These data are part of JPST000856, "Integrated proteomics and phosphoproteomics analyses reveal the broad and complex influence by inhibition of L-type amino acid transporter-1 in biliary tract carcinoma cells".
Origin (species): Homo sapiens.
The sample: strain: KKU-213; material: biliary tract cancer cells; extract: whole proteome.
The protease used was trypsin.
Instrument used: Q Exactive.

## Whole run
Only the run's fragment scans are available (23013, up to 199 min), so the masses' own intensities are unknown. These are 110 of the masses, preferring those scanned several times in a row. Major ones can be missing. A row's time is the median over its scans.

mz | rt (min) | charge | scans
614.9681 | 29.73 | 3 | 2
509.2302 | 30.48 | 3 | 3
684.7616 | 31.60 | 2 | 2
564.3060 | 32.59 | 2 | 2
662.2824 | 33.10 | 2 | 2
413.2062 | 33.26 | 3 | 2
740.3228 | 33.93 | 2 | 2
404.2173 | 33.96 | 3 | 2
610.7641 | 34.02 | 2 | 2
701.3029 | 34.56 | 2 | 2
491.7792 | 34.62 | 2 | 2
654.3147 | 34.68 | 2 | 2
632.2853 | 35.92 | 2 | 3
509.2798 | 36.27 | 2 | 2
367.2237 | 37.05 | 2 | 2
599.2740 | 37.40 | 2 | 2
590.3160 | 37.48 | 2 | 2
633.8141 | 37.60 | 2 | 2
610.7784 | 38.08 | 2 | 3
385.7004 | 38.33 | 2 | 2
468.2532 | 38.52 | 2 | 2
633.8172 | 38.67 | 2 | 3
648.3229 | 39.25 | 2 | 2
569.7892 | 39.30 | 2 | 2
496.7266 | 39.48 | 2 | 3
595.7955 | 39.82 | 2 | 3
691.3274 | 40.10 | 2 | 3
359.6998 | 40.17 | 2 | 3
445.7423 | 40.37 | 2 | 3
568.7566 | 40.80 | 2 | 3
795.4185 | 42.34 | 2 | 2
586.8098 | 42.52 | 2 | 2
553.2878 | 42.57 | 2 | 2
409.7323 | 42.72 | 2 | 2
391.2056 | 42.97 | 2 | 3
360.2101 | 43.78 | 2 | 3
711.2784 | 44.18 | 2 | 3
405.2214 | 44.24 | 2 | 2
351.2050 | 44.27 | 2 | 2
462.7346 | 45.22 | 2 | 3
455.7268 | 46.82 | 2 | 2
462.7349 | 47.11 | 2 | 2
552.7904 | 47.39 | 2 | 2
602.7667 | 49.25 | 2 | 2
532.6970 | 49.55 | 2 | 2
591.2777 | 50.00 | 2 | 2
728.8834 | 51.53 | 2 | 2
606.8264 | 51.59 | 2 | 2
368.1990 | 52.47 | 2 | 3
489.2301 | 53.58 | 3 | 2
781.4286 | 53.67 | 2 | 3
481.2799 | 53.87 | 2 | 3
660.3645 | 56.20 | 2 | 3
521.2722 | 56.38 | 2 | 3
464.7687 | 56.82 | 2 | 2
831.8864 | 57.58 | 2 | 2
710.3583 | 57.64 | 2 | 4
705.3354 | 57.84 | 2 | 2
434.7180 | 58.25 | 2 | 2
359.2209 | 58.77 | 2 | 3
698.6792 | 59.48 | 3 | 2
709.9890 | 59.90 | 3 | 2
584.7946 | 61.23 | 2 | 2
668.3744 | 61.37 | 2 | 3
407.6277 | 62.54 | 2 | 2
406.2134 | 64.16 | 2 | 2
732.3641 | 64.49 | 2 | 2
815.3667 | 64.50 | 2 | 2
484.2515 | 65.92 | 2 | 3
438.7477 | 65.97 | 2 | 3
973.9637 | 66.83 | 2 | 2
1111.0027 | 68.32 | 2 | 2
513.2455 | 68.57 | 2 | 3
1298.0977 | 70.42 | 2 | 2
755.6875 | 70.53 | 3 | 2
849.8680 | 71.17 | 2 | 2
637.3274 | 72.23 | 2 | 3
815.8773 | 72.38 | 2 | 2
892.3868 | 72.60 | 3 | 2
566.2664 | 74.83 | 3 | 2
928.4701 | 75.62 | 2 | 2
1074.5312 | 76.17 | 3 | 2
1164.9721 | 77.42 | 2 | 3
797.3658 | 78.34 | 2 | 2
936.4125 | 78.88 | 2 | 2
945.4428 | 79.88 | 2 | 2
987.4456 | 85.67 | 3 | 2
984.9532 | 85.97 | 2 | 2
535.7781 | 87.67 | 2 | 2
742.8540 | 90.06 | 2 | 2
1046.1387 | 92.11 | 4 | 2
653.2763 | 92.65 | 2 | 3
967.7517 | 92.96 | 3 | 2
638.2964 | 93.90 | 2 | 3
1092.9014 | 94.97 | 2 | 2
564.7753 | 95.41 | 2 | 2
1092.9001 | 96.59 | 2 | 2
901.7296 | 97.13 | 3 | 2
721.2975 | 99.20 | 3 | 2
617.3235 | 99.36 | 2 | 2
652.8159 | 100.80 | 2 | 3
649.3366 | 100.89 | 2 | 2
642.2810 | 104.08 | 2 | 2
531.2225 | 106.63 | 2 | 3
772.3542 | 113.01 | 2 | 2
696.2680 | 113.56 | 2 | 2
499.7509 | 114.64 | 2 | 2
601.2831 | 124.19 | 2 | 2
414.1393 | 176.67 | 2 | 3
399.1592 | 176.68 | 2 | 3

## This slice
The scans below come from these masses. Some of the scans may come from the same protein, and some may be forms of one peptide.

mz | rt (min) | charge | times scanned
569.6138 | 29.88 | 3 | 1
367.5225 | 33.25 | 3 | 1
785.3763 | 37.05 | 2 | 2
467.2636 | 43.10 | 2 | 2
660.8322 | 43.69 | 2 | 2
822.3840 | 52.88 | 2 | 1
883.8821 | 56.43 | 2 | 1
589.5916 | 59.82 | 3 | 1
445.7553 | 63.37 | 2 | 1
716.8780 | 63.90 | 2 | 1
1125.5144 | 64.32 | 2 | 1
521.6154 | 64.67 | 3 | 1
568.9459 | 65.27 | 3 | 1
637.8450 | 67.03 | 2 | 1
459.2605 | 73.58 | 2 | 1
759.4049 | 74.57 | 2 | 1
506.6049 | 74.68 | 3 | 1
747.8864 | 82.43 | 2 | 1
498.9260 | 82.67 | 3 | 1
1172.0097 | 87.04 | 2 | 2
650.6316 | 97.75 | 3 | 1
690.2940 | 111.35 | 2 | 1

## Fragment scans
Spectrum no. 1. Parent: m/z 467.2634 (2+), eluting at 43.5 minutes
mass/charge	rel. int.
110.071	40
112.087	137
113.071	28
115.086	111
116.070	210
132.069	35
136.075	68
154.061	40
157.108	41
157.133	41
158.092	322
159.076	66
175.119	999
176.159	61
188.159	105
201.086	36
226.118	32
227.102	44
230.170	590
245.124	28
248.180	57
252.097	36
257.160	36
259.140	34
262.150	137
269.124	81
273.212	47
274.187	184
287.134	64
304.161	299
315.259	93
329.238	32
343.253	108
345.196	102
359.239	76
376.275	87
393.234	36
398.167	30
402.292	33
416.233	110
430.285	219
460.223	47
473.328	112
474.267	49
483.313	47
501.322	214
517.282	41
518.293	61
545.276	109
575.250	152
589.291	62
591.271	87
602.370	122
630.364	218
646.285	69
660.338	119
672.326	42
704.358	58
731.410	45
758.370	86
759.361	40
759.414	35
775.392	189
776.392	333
Call: not identified

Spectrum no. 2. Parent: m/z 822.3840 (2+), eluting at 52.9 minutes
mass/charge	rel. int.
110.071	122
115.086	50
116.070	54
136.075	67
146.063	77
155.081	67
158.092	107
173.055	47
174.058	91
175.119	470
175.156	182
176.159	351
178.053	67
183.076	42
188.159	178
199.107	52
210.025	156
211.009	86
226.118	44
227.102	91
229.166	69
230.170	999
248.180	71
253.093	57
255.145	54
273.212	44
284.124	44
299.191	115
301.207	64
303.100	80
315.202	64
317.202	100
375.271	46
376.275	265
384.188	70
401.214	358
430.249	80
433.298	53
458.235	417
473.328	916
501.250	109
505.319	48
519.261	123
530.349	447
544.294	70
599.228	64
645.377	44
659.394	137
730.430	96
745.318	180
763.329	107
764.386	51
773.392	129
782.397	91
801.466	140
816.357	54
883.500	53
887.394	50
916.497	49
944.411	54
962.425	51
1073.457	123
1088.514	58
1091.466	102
Call: [+229.1629]-SS[+79.9663]DEDAAGEPK[+229.1629] (0.70); else [+229.1629]-S[+79.9663]SDEDAAGEPK[+229.1629] (0.25)
Too few site-determining ions to place the modification firmly.
Protein: DNA-directed RNA polymerase III subunit RPC3 (POLR3C, Q9BUI4)
What each peak is (first sequence):
230.170	intact tag
284.124	int. GEP
317.202	b1
376.275	y1
473.328	y2
501.250	b3-H3PO4
599.228	b3
659.394	y4
730.430	y5
745.318	b5-H3PO4
773.392	prec-H3PO4^2
801.466	y6
816.357	b6-H3PO4
887.394	b7-H3PO4
916.497	y7
944.411	b8-H3PO4
1073.457	b9-H3PO4

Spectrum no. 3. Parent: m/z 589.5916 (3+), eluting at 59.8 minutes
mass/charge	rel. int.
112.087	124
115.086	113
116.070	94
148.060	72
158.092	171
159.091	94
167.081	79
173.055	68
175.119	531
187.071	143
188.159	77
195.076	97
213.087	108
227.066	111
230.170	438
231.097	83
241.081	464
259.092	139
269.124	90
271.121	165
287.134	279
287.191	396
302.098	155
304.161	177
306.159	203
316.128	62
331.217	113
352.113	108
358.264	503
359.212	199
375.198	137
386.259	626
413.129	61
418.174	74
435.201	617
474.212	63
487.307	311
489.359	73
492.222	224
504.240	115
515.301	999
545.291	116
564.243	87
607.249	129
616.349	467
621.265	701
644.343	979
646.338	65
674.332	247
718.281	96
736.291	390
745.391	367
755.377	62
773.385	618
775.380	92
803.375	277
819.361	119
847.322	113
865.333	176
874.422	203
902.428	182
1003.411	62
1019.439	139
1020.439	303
Call: [+229.1629]-GVEEEEEDGEMRE (0.99)
Protein: Small nuclear ribonucleoprotein F (SNRPF, P62306)
What each peak is:
112.087	Imm-R-NH3
148.060	y1
173.055	int. DG
187.071	int. GE
230.170	intact tag
231.097	int. EE-CO
241.081	int. EE-H2O
259.092	int. EE
287.134	y2-NH3
287.191	b1
302.098	int. EDG
304.161	y2
358.264	a2
386.259	b2
418.174	y3-NH3
435.201	y3
474.212	int. GEMR
487.307	a3
515.301	b3
564.243	y4
616.349	a4
621.265	y5
644.343	b4
718.281	y6-H2O
736.291	y6
745.391	a5
755.377	b5-H2O
773.385	b5
847.322	y7-H2O
865.333	y7
902.428	b6

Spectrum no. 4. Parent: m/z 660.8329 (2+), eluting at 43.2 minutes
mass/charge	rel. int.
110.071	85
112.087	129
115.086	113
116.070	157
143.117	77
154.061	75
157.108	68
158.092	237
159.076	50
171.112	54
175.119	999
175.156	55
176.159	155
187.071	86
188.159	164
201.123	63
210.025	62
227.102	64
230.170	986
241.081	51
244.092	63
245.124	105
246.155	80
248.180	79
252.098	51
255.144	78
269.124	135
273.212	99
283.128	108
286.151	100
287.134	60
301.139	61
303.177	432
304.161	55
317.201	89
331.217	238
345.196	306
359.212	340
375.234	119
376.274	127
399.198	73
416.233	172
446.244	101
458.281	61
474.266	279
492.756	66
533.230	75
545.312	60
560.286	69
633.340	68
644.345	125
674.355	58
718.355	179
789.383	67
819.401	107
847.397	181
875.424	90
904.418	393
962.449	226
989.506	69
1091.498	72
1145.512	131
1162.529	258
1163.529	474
Call: [+229.1629]-ESGGTGEGLER (0.99)
Protein: Zinc finger protein 646 (ZNF646, O15015)
What each peak is:
112.087	Imm-R-NH3
157.108	y1-H2O
158.092	y1-NH3
175.119	y1
230.170	intact tag
244.092	int. GEG
286.151	y2-H2O
287.134	y2-NH3
304.161	y2
331.217	a1
359.212	b1
446.244	b2
474.266	y4
560.286	b4
718.355	b6
819.401	a7
847.397	b7
875.424	y9
904.418	b8
962.449	y10

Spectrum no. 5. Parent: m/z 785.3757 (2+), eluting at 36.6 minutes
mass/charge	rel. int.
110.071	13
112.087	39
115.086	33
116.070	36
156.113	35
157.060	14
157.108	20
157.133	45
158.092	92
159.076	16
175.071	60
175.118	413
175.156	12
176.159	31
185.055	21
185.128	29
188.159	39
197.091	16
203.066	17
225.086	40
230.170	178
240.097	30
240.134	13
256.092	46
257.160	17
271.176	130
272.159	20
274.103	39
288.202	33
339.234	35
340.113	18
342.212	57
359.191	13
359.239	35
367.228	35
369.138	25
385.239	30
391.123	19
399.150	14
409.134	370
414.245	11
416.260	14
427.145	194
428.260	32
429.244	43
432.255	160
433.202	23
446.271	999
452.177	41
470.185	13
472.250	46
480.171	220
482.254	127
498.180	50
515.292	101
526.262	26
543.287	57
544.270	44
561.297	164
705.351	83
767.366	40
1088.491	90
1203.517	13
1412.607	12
Call: [+229.1629]-HN[+0.9840]GPNDASDGTVR (0.70)
Protein: Heterogeneous nuclear ribonucleoprotein H3 (HNRNPH3, P31942), if the peptide is right
What each peak is:
110.071	Imm-H
112.087	Imm-R-NH3
157.108	y1-H2O
158.092	y1-NH3
175.118	y1
230.170	intact tag
256.092	int. DAS-H2O
257.160	y2-NH3
274.103	int. DAS
339.234	a1
367.228	b1
414.245	y4-H2O
432.255	y4
433.202	b6^2
482.254	b2
705.351	y7
1088.491	y11
1203.517	y12

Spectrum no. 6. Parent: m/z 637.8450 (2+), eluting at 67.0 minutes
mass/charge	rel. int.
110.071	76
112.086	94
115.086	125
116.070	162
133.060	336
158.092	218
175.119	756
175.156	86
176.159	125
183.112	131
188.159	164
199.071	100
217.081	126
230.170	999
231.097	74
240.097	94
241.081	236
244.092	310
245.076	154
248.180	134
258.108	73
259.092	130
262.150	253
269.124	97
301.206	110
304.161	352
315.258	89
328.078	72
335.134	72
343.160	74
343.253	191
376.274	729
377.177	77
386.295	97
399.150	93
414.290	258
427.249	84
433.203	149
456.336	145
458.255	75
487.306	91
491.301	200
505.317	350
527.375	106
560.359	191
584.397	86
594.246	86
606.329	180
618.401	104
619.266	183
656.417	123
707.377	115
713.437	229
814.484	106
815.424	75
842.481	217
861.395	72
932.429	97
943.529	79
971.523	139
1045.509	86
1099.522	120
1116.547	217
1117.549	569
Call: [+229.1629]-LLQEEEER (0.99)
Protein: Differentially expressed in FDCP 6 homolog (DEF6, Q9H4E7) (or a close relative)
What each peak is:
112.086	Imm-R-NH3
158.092	y1-NH3
175.119	y1
230.170	intact tag
304.161	y2
315.258	a1
343.253	b1
433.203	y3
456.336	b2
584.397	b3
713.437	b4
814.484	a5
842.481	b5
932.429	y7
943.529	a6
971.523	b6

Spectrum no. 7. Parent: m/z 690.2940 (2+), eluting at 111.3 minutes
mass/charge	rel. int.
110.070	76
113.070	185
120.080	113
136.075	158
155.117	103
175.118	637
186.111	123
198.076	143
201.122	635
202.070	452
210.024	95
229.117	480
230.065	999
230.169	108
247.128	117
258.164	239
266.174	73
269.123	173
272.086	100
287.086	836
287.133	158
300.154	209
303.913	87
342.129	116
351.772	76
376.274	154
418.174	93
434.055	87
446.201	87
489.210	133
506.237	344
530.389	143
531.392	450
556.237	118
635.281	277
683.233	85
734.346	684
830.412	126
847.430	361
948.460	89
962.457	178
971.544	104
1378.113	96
Call: unassigned

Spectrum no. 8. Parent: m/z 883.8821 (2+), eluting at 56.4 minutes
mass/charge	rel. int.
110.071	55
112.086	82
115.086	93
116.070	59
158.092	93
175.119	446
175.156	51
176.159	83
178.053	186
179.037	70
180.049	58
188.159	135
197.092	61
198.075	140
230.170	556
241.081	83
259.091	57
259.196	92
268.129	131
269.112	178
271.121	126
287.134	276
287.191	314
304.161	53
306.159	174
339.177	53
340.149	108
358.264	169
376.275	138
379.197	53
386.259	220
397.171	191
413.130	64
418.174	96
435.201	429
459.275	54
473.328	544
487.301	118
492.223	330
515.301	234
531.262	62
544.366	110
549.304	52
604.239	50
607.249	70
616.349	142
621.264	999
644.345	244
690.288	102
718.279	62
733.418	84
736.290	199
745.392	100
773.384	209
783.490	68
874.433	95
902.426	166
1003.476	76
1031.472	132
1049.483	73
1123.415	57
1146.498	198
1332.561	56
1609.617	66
The same neutral mass as scan 3, in a different charge state, but 3 min earlier. Recurring here: scan 3's b3, b4, b5, b6, y2, y3, y5 and y6.
Call: [+229.1629]-GVEEEEEDGEMRE (0.99)
Protein: Small nuclear ribonucleoprotein F (SNRPF, P62306)
What each peak is:
112.086	Imm-R-NH3
230.170	intact tag
241.081	int. EE-H2O
259.091	int. EE
259.196	a1
287.134	y2-NH3
287.191	b1
304.161	y2
358.264	a2
386.259	b2
418.174	y3-NH3
435.201	y3
487.301	a3
515.301	b3
604.239	y5-NH3
616.349	a4
621.264	y5
644.345	b4
718.279	y6-H2O
736.290	y6
745.392	a5
773.384	b5
874.433	a6
902.426	b6
1003.476	a7
1031.472	b7
1123.415	y9
1146.498	b8
1332.561	b10

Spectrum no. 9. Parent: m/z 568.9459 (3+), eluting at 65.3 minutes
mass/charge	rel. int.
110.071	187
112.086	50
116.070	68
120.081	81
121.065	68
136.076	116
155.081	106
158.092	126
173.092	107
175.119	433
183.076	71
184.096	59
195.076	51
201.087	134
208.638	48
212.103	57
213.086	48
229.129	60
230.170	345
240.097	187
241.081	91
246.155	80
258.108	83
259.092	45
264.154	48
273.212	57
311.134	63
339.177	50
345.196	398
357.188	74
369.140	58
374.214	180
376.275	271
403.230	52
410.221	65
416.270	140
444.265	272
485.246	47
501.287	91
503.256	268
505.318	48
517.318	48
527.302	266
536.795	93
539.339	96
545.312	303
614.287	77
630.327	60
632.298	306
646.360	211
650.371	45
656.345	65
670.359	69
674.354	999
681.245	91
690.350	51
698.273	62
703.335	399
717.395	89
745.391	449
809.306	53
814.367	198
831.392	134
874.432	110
Call: [+229.1629]-DVTEAEQAEEQAR (0.99)
Protein: Transducin beta-like protein 3 (TBL3, Q12788)
What each peak is:
112.086	Imm-R-NH3
158.092	y1-NH3
173.092	int. EA-CO
175.119	y1
183.076	int. EA-H2O
201.087	int. EA
229.129	y2-NH3
230.170	intact tag
240.097	int. EQ-H2O
241.081	int. EE-H2O
246.155	y2
258.108	int. EQ
259.092	int. EE
345.196	b1
357.188	y3-NH3
374.214	y3
416.270	a2
444.265	b2
485.246	y4-H2O
503.256	y4
517.318	a3
527.302	b3-H2O
545.312	b3
614.287	y5-H2O
632.298	y5
646.360	a4
656.345	b4-H2O
674.354	b4
703.335	y6
717.395	a5
745.391	b5
814.367	y7-NH3
831.392	y7
874.432	b6

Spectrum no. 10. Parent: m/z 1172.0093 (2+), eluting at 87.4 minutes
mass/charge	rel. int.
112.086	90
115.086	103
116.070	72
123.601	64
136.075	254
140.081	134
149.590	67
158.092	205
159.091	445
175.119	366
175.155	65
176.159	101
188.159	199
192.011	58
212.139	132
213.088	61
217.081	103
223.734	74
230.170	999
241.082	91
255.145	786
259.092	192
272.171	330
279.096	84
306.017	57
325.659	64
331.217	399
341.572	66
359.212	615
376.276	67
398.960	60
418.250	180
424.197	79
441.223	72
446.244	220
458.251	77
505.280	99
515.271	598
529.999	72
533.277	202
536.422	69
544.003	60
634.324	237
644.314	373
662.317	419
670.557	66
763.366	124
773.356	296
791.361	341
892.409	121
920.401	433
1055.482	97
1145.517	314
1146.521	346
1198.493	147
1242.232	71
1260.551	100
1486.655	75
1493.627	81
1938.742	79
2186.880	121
Call: [+229.1629]-ESSEEEYDSGVEEEGWPR (0.99)
Protein: ATP-dependent clpX-like chaperone, mitochondrial (CLPX, O76031)
What each peak is:
112.086	Imm-R-NH3
136.075	Imm-Y
158.092	y1-NH3
159.091	Imm-W
175.119	y1
217.081	int. SE
230.170	intact tag
241.082	int. EE-H2O
255.145	y2-NH3
259.092	int. EE
272.171	y2
279.096	int. YD
331.217	a1
359.212	b1
418.250	a2
441.223	y3-NH3
446.244	b2
458.251	y3
505.280	a3
515.271	y4
533.277	b3
634.324	a4
644.314	y5
662.317	b4
763.366	a5
773.356	y6
791.361	b5
892.409	a6
920.401	b6
1145.517	y10
1146.521	y10+i
1198.493	b8
1260.551	y11

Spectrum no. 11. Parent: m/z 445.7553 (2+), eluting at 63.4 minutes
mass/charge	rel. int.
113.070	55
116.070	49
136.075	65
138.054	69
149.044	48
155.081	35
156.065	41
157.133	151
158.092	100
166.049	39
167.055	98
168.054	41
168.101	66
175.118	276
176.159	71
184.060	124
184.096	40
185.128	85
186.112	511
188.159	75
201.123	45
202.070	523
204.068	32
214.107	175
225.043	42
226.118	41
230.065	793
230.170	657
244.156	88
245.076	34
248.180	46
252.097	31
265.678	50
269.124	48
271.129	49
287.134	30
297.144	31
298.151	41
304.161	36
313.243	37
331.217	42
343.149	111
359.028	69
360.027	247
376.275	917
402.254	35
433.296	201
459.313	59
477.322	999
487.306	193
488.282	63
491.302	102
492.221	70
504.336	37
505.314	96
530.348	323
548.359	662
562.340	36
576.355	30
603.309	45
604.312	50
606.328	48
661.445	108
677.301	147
Call: not identified

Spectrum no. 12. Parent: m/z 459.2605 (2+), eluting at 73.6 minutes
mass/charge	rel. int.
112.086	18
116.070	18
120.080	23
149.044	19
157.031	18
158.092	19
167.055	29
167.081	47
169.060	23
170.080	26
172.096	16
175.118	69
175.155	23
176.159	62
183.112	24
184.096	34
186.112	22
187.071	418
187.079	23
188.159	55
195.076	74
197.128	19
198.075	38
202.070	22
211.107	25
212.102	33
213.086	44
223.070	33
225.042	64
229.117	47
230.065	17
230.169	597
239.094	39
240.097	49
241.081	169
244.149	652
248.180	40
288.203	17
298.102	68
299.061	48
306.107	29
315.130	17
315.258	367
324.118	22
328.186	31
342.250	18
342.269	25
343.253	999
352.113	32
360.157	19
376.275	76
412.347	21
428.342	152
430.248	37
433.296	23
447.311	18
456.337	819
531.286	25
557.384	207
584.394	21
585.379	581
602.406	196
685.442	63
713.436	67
Call: not identified

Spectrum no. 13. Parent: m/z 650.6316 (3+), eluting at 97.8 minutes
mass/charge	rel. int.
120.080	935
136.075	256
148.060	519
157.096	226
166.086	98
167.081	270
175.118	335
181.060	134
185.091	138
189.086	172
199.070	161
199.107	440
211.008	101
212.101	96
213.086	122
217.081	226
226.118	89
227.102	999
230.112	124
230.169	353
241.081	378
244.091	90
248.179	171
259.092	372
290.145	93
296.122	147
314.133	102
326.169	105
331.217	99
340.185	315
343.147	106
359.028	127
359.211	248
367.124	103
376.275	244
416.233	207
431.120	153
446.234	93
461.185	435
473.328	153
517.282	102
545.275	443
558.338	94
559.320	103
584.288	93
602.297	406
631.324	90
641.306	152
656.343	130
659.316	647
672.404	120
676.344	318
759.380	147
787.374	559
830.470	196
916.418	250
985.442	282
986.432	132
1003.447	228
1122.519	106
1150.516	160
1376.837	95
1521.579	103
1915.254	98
Call: [+229.1629]-EGEGGQESFPELPSEE (0.99)
Protein: Protein Niban 1 (NIBAN1, Q9BZQ8)
What each peak is:
120.080	Imm-F
148.060	y1
157.096	int. PS-CO
167.081	int. PS-H2O
185.091	int. PS
189.086	int. ES-CO
199.070	int. ES-H2O
199.107	int. PE-CO
217.081	int. ES
227.102	int. PE
230.169	intact tag
244.091	int. GEG
259.092	y2-H2O
296.122	int. PSE-H2O
314.133	int. PSE
331.217	a1
340.185	int. PEL
359.211	b1
416.233	b2
461.185	y4
517.282	a3
545.275	b3
584.288	b4-H2O
602.297	b4
631.324	a5
641.306	b5-H2O
659.316	b5
759.380	a6
787.374	b6
916.418	b7
985.442	b8-H2O
1003.447	b8
1122.519	a9
1150.516	b9

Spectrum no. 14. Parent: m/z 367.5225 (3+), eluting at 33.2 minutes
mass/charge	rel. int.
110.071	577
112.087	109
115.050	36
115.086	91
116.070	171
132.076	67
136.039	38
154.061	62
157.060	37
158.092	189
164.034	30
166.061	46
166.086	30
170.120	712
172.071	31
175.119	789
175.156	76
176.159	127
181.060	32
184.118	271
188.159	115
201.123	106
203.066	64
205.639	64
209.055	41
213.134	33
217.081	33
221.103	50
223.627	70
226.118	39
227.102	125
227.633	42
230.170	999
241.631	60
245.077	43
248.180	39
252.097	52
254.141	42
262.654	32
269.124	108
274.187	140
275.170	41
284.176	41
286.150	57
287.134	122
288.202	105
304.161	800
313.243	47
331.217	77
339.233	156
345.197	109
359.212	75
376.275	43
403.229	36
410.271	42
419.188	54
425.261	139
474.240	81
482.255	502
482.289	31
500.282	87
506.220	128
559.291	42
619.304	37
Call: [+229.1629]-HDISDER (0.90)
Protein: RNA-binding protein 5 (RBM5, P52756)
What each peak is:
110.071	Imm-H
112.087	Imm-R-NH3
158.092	y1-NH3
175.119	y1
184.118	b1^2
201.123	int. IS
203.066	int. SD
217.081	int. DE-CO
230.170	intact tag
241.631	b2^2
245.077	int. DE
286.150	y2-H2O
287.134	y2-NH3
304.161	y2
339.233	a1
419.188	y3
482.255	b2
506.220	y4
619.304	y5

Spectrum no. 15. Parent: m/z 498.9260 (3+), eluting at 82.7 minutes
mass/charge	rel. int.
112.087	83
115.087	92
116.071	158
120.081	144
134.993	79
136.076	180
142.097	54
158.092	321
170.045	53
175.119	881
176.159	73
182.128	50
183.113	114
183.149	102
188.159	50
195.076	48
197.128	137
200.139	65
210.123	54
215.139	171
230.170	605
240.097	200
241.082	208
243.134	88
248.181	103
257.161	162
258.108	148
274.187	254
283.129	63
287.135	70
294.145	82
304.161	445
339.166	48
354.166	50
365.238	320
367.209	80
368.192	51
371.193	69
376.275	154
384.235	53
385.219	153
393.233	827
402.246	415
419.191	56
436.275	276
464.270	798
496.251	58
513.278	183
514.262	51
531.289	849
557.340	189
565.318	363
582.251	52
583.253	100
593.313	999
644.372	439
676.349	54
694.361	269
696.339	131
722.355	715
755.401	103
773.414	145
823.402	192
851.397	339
Call: [+229.1629]-YAEEELEQVR (0.99)
Protein: Stromal interaction molecule 1 (STIM1, Q13586)
What each peak is:
112.087	Imm-R-NH3
136.076	Imm-Y
158.092	y1-NH3
175.119	y1
215.139	int. EL-CO
230.170	intact tag
240.097	int. EQ-H2O
243.134	int. EL
257.161	y2-NH3
258.108	int. EQ
274.187	y2
365.238	a1
371.193	int. LEQ
384.235	y3-H2O
385.219	y3-NH3
393.233	b1
402.246	y3
436.275	a2
464.270	b2
513.278	y4-H2O
514.262	y4-NH3
531.289	y4
565.318	a3
593.313	b3
644.372	y5
694.361	a4
722.355	b4
755.401	y6-H2O
773.414	y6
823.402	a5
851.397	b5

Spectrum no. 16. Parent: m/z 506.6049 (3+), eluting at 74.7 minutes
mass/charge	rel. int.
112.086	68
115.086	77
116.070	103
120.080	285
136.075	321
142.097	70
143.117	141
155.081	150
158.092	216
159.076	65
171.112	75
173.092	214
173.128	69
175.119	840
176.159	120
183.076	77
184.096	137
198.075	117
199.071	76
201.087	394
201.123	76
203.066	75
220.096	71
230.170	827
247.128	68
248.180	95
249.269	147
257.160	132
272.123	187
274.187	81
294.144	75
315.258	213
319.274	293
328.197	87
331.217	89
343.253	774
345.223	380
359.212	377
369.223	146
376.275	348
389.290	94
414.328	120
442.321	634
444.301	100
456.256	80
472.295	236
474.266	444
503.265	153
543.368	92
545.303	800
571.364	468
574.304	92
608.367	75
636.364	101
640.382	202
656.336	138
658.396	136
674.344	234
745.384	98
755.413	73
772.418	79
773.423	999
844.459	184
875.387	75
Call: [+229.1629]-LVESDAEAEAVR (0.99)
Protein: Crooked neck-like protein 1 (CRNKL1, Q9BZJ0)
What each peak is:
112.086	Imm-R-NH3
143.117	int. AV-CO
158.092	y1-NH3
171.112	int. AV
173.092	int. AE-CO
175.119	y1
183.076	int. AE-H2O
201.087	int. AE
203.066	int. SD
230.170	intact tag
257.160	y2-NH3
272.123	int. AEA
274.187	y2
315.258	a1
328.197	y3-NH3
343.253	b1
345.223	y3
414.328	a2
442.321	b2
456.256	y4-H2O
474.266	y4
543.368	a3
545.303	y5
571.364	b3
640.382	b4-H2O
656.336	y6-H2O
658.396	b4
674.344	y6
745.384	y7
755.413	b5-H2O
773.423	b5
844.459	b6

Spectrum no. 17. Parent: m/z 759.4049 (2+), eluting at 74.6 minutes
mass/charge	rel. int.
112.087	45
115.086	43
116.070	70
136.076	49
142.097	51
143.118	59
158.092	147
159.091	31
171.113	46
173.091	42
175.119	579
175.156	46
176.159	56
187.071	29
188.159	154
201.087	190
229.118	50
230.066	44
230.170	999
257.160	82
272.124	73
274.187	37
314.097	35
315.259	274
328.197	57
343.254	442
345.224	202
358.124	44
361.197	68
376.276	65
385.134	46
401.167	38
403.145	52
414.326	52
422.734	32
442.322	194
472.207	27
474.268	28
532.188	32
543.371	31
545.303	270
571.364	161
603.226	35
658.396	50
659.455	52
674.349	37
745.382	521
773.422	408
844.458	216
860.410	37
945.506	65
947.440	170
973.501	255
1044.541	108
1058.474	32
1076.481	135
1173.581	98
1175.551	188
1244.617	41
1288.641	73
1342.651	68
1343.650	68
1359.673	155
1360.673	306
The same neutral mass as scan 16, in a different charge state and at about the same time. The peaks in common include that scan's b6, y1, y2, y3, y4, y5, y6 and y7.
Call: [+229.1629]-LVESDAEAEAVR (0.99)
Protein: Crooked neck-like protein 1 (CRNKL1, Q9BZJ0)
What each peak is:
112.087	Imm-R-NH3
143.118	int. AV-CO
158.092	y1-NH3
171.113	int. AV
173.091	int. AE-CO
175.119	y1
187.071	int. DA
201.087	int. AE
229.118	int. VE
230.170	intact tag
257.160	y2-NH3
272.124	int. AEA
274.187	y2
315.259	a1
328.197	y3-NH3
343.254	b1
345.224	y3
401.167	int. AEAE
403.145	int. ESDA
414.326	a2
442.322	b2
474.268	y4
543.371	a3
545.303	y5
571.364	b3
658.396	b4
674.349	y6
745.382	y7
773.422	b5
844.458	b6
860.410	y8
945.506	a7
947.440	y9
973.501	b7
1044.541	b8
1058.474	y10-H2O
1076.481	y10
1173.581	b9
1175.551	y11
1244.617	b10

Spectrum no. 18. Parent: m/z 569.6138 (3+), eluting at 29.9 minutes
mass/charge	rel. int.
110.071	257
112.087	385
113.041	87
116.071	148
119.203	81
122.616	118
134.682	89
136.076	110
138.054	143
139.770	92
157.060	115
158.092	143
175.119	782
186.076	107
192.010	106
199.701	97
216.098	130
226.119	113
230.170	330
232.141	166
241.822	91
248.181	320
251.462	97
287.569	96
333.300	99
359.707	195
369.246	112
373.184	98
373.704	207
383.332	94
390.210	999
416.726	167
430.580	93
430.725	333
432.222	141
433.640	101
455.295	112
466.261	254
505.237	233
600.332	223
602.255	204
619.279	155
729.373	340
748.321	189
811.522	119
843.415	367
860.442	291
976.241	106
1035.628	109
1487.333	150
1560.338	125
Call: [+229.1629]-RSSGENVENN[+0.9840]SQR (0.98)
Protein: E3 ubiquitin-protein ligase RLIM (RLIM, Q9NVW2)
What each peak is:
112.087	Imm-R-NH3
158.092	y1-NH3
175.119	y1
216.098	int. SQ
230.170	intact tag
373.184	y3-NH3
373.704	b5^2
390.210	y3
430.725	b6^2
455.295	b2-H2O
505.237	y4
600.332	b4-NH3
602.255	y5-NH3
619.279	y5
729.373	b5-NH3
748.321	y6
843.415	b6-NH3
860.442	b6

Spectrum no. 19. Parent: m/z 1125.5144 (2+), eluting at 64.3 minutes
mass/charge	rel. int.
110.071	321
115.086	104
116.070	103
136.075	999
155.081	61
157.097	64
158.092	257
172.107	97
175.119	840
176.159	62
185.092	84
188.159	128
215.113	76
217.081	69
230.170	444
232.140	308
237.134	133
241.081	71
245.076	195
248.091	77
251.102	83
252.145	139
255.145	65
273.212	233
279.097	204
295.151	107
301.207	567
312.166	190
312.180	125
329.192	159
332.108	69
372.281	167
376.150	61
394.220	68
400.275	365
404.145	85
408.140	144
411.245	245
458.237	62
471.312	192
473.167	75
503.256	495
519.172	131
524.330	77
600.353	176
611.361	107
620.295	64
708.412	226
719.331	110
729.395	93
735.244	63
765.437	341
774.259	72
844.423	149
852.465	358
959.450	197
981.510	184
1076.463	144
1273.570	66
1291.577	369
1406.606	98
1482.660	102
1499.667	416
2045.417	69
Call: [+229.1629]-AVAEEDN[+0.9840]GSIGEETDSSPGR (0.90)
Protein: Stromal interaction molecule 1 (STIM1, Q13586)
What each peak is:
155.081	int. PG
157.097	int. SP-CO
158.092	y1-NH3
175.119	y1
185.092	int. SP
215.113	y2-NH3
217.081	int. TD
230.170	intact tag
232.140	y2
245.076	int. ED
273.212	a1
301.207	b1
312.166	y3-NH3
329.192	y3
372.281	a2
400.275	b2
471.312	b3
503.256	y5
600.353	b4
719.331	y7
729.395	b5
844.423	b6
959.450	b7
1273.570	y13-H2O
1291.577	y13
1406.606	y14

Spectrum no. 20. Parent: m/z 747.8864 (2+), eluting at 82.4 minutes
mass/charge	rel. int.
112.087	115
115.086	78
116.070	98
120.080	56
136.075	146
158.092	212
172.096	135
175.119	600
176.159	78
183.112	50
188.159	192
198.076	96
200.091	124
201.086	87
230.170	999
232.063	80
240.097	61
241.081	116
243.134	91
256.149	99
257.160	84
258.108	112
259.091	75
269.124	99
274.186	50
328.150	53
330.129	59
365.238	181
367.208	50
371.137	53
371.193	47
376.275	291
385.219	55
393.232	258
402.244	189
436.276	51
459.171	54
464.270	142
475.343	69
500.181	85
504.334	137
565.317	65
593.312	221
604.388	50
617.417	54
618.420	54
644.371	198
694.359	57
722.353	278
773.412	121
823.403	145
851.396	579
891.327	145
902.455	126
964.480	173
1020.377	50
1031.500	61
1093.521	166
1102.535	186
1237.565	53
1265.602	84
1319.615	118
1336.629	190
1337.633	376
Same neutral mass as scan 15, in a different charge state and at about the same time. Recurring here: scan 15's b3, b4, b5, y1, y2, y3, y5 and y6.
Call: [+229.1629]-YAEEELEQVR (0.99)
Protein: Stromal interaction molecule 1 (STIM1, Q13586)
What each peak is:
112.087	Imm-R-NH3
136.075	Imm-Y
158.092	y1-NH3
175.119	y1
201.086	int. AE
230.170	intact tag
240.097	int. EQ-H2O
241.081	int. EE-H2O
243.134	int. EL
257.160	y2-NH3
258.108	int. EQ
259.091	int. EE
274.186	y2
330.129	int. AEE
365.238	a1
371.193	int. LEQ
385.219	y3-NH3
393.232	b1
402.244	y3
436.276	a2
459.171	int. AEEE
464.270	b2
565.317	a3
593.312	b3
644.371	y5
694.359	a4
722.353	b4
773.412	y6
823.403	a5
851.396	b5
902.455	y7
964.480	b6
1031.500	y8
1093.521	b7
1102.535	y9

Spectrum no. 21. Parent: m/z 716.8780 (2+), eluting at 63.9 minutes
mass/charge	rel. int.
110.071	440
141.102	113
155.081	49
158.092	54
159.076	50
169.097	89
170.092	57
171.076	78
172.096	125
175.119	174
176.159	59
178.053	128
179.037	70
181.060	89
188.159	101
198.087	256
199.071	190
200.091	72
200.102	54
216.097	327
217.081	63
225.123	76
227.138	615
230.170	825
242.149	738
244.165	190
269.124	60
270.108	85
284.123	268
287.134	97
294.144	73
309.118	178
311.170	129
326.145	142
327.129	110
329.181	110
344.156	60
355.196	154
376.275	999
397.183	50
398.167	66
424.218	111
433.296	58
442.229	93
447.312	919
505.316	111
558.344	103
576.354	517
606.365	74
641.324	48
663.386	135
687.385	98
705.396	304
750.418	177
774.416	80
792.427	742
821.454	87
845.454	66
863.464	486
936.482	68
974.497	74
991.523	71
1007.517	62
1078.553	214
Call: [+42.0106]-ALQSQASEEAK[+229.1629] (0.99)
Protein: Monocarboxylate transporter 8 (SLC16A2, P36021)
What each peak is:
159.076	int. AS
198.087	int. QS-H2O
199.071	int. SE-H2O
200.102	int. QA
216.097	int. QS
217.081	int. SE
227.138	b2
230.170	intact tag
242.149	int. LQ
269.124	int. SQA-H2O
287.134	int. SQA
311.170	int. LQS-H2O
326.145	int. QSQ-H2O
329.181	int. LQS
344.156	int. QSQ
355.196	b3
376.275	y1
424.218	b4-H2O
442.229	b4
447.312	y2
558.344	y3-H2O
576.354	y3
641.324	b6
687.385	y4-H2O
705.396	y4
774.416	y5-H2O
792.427	y5
845.454	y6-H2O
863.464	y6
974.497	y7-NH3
991.523	y7
1078.553	y8

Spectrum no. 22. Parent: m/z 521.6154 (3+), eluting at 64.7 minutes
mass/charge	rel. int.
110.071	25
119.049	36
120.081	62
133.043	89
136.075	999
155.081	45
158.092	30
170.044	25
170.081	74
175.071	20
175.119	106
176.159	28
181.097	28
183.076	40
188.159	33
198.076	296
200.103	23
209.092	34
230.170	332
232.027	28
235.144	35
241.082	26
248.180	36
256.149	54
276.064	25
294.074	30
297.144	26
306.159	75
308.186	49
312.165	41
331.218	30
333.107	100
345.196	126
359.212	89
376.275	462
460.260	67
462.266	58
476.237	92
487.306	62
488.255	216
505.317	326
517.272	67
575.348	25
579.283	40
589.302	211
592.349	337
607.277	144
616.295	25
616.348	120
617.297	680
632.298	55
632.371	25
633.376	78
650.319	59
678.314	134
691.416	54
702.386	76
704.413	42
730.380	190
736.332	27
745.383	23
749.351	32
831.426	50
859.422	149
Call: [+229.1629]-EEEIEAQEK[+229.1629] (0.99)
Protein: DnaJ homolog subfamily C member 8 (DNAJC8, O75937)
What each peak is:
230.170	intact tag
308.186	y3-H2O^2
331.218	a1
359.212	b1
376.275	y1
460.260	a2
487.306	y2-H2O
488.255	b2
505.317	y2
589.302	a3
616.348	y3-NH3
617.297	b3
633.376	y3
702.386	a4
704.413	y4
730.380	b4
831.426	a5
859.422	b5

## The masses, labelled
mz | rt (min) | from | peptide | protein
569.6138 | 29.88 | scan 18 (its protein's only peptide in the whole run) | [+229.1629]-RSSGENVENN[+0.9840]SQR | RLIM (rests on one peptide)
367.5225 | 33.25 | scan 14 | [+229.1629]-HDISDER | RBM5
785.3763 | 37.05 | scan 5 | [+229.1629]-HN[+0.9840]GPNDASDGTVR (uncertain) | HNRNPH3, if the peptide is right
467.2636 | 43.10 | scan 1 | unknown | -
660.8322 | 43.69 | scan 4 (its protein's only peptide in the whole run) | [+229.1629]-ESGGTGEGLER | ZNF646 (rests on one peptide)
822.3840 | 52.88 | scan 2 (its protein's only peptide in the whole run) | [+229.1629]-SS[+79.9663]DEDAAGEPK[+229.1629] (site uncertain) | POLR3C (rests on one peptide)
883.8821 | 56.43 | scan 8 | [+229.1629]-GVEEEEEDGEMRE | SNRPF
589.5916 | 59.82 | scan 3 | [+229.1629]-GVEEEEEDGEMRE | SNRPF
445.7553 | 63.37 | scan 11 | unknown | -
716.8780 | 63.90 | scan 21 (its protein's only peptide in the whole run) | [+42.0106]-ALQSQASEEAK[+229.1629] | SLC16A2 (rests on one peptide)
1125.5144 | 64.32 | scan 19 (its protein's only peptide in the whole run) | [+229.1629]-AVAEEDN[+0.9840]GSIGEETDSSPGR | STIM1 (rests on one peptide)
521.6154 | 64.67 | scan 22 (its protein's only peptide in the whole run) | [+229.1629]-EEEIEAQEK[+229.1629] | DNAJC8 (rests on one peptide)
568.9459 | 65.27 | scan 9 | [+229.1629]-DVTEAEQAEEQAR | TBL3
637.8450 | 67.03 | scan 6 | [+229.1629]-LLQEEEER | DEF6 (or a close relative)
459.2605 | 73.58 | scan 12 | unknown | -
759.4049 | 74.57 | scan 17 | [+229.1629]-LVESDAEAEAVR | CRNKL1
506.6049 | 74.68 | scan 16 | [+229.1629]-LVESDAEAEAVR | CRNKL1
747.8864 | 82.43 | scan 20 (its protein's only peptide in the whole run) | [+229.1629]-YAEEELEQVR | STIM1 (rests on one peptide)
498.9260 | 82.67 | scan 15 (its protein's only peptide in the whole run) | [+229.1629]-YAEEELEQVR | STIM1 (rests on one peptide)
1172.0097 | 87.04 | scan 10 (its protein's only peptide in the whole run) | [+229.1629]-ESSEEEYDSGVEEEGWPR | CLPX (rests on one peptide)
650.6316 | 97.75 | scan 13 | [+229.1629]-EGEGGQESFPELPSEE | NIBAN1
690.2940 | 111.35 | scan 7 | unknown | -

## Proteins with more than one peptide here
- Scans 15, 19 and 20: 2 peptides of Stromal interaction molecule 1 (STIM1, Q13586). These scans cover residues 316-325 and 652-671 of its 685 residues.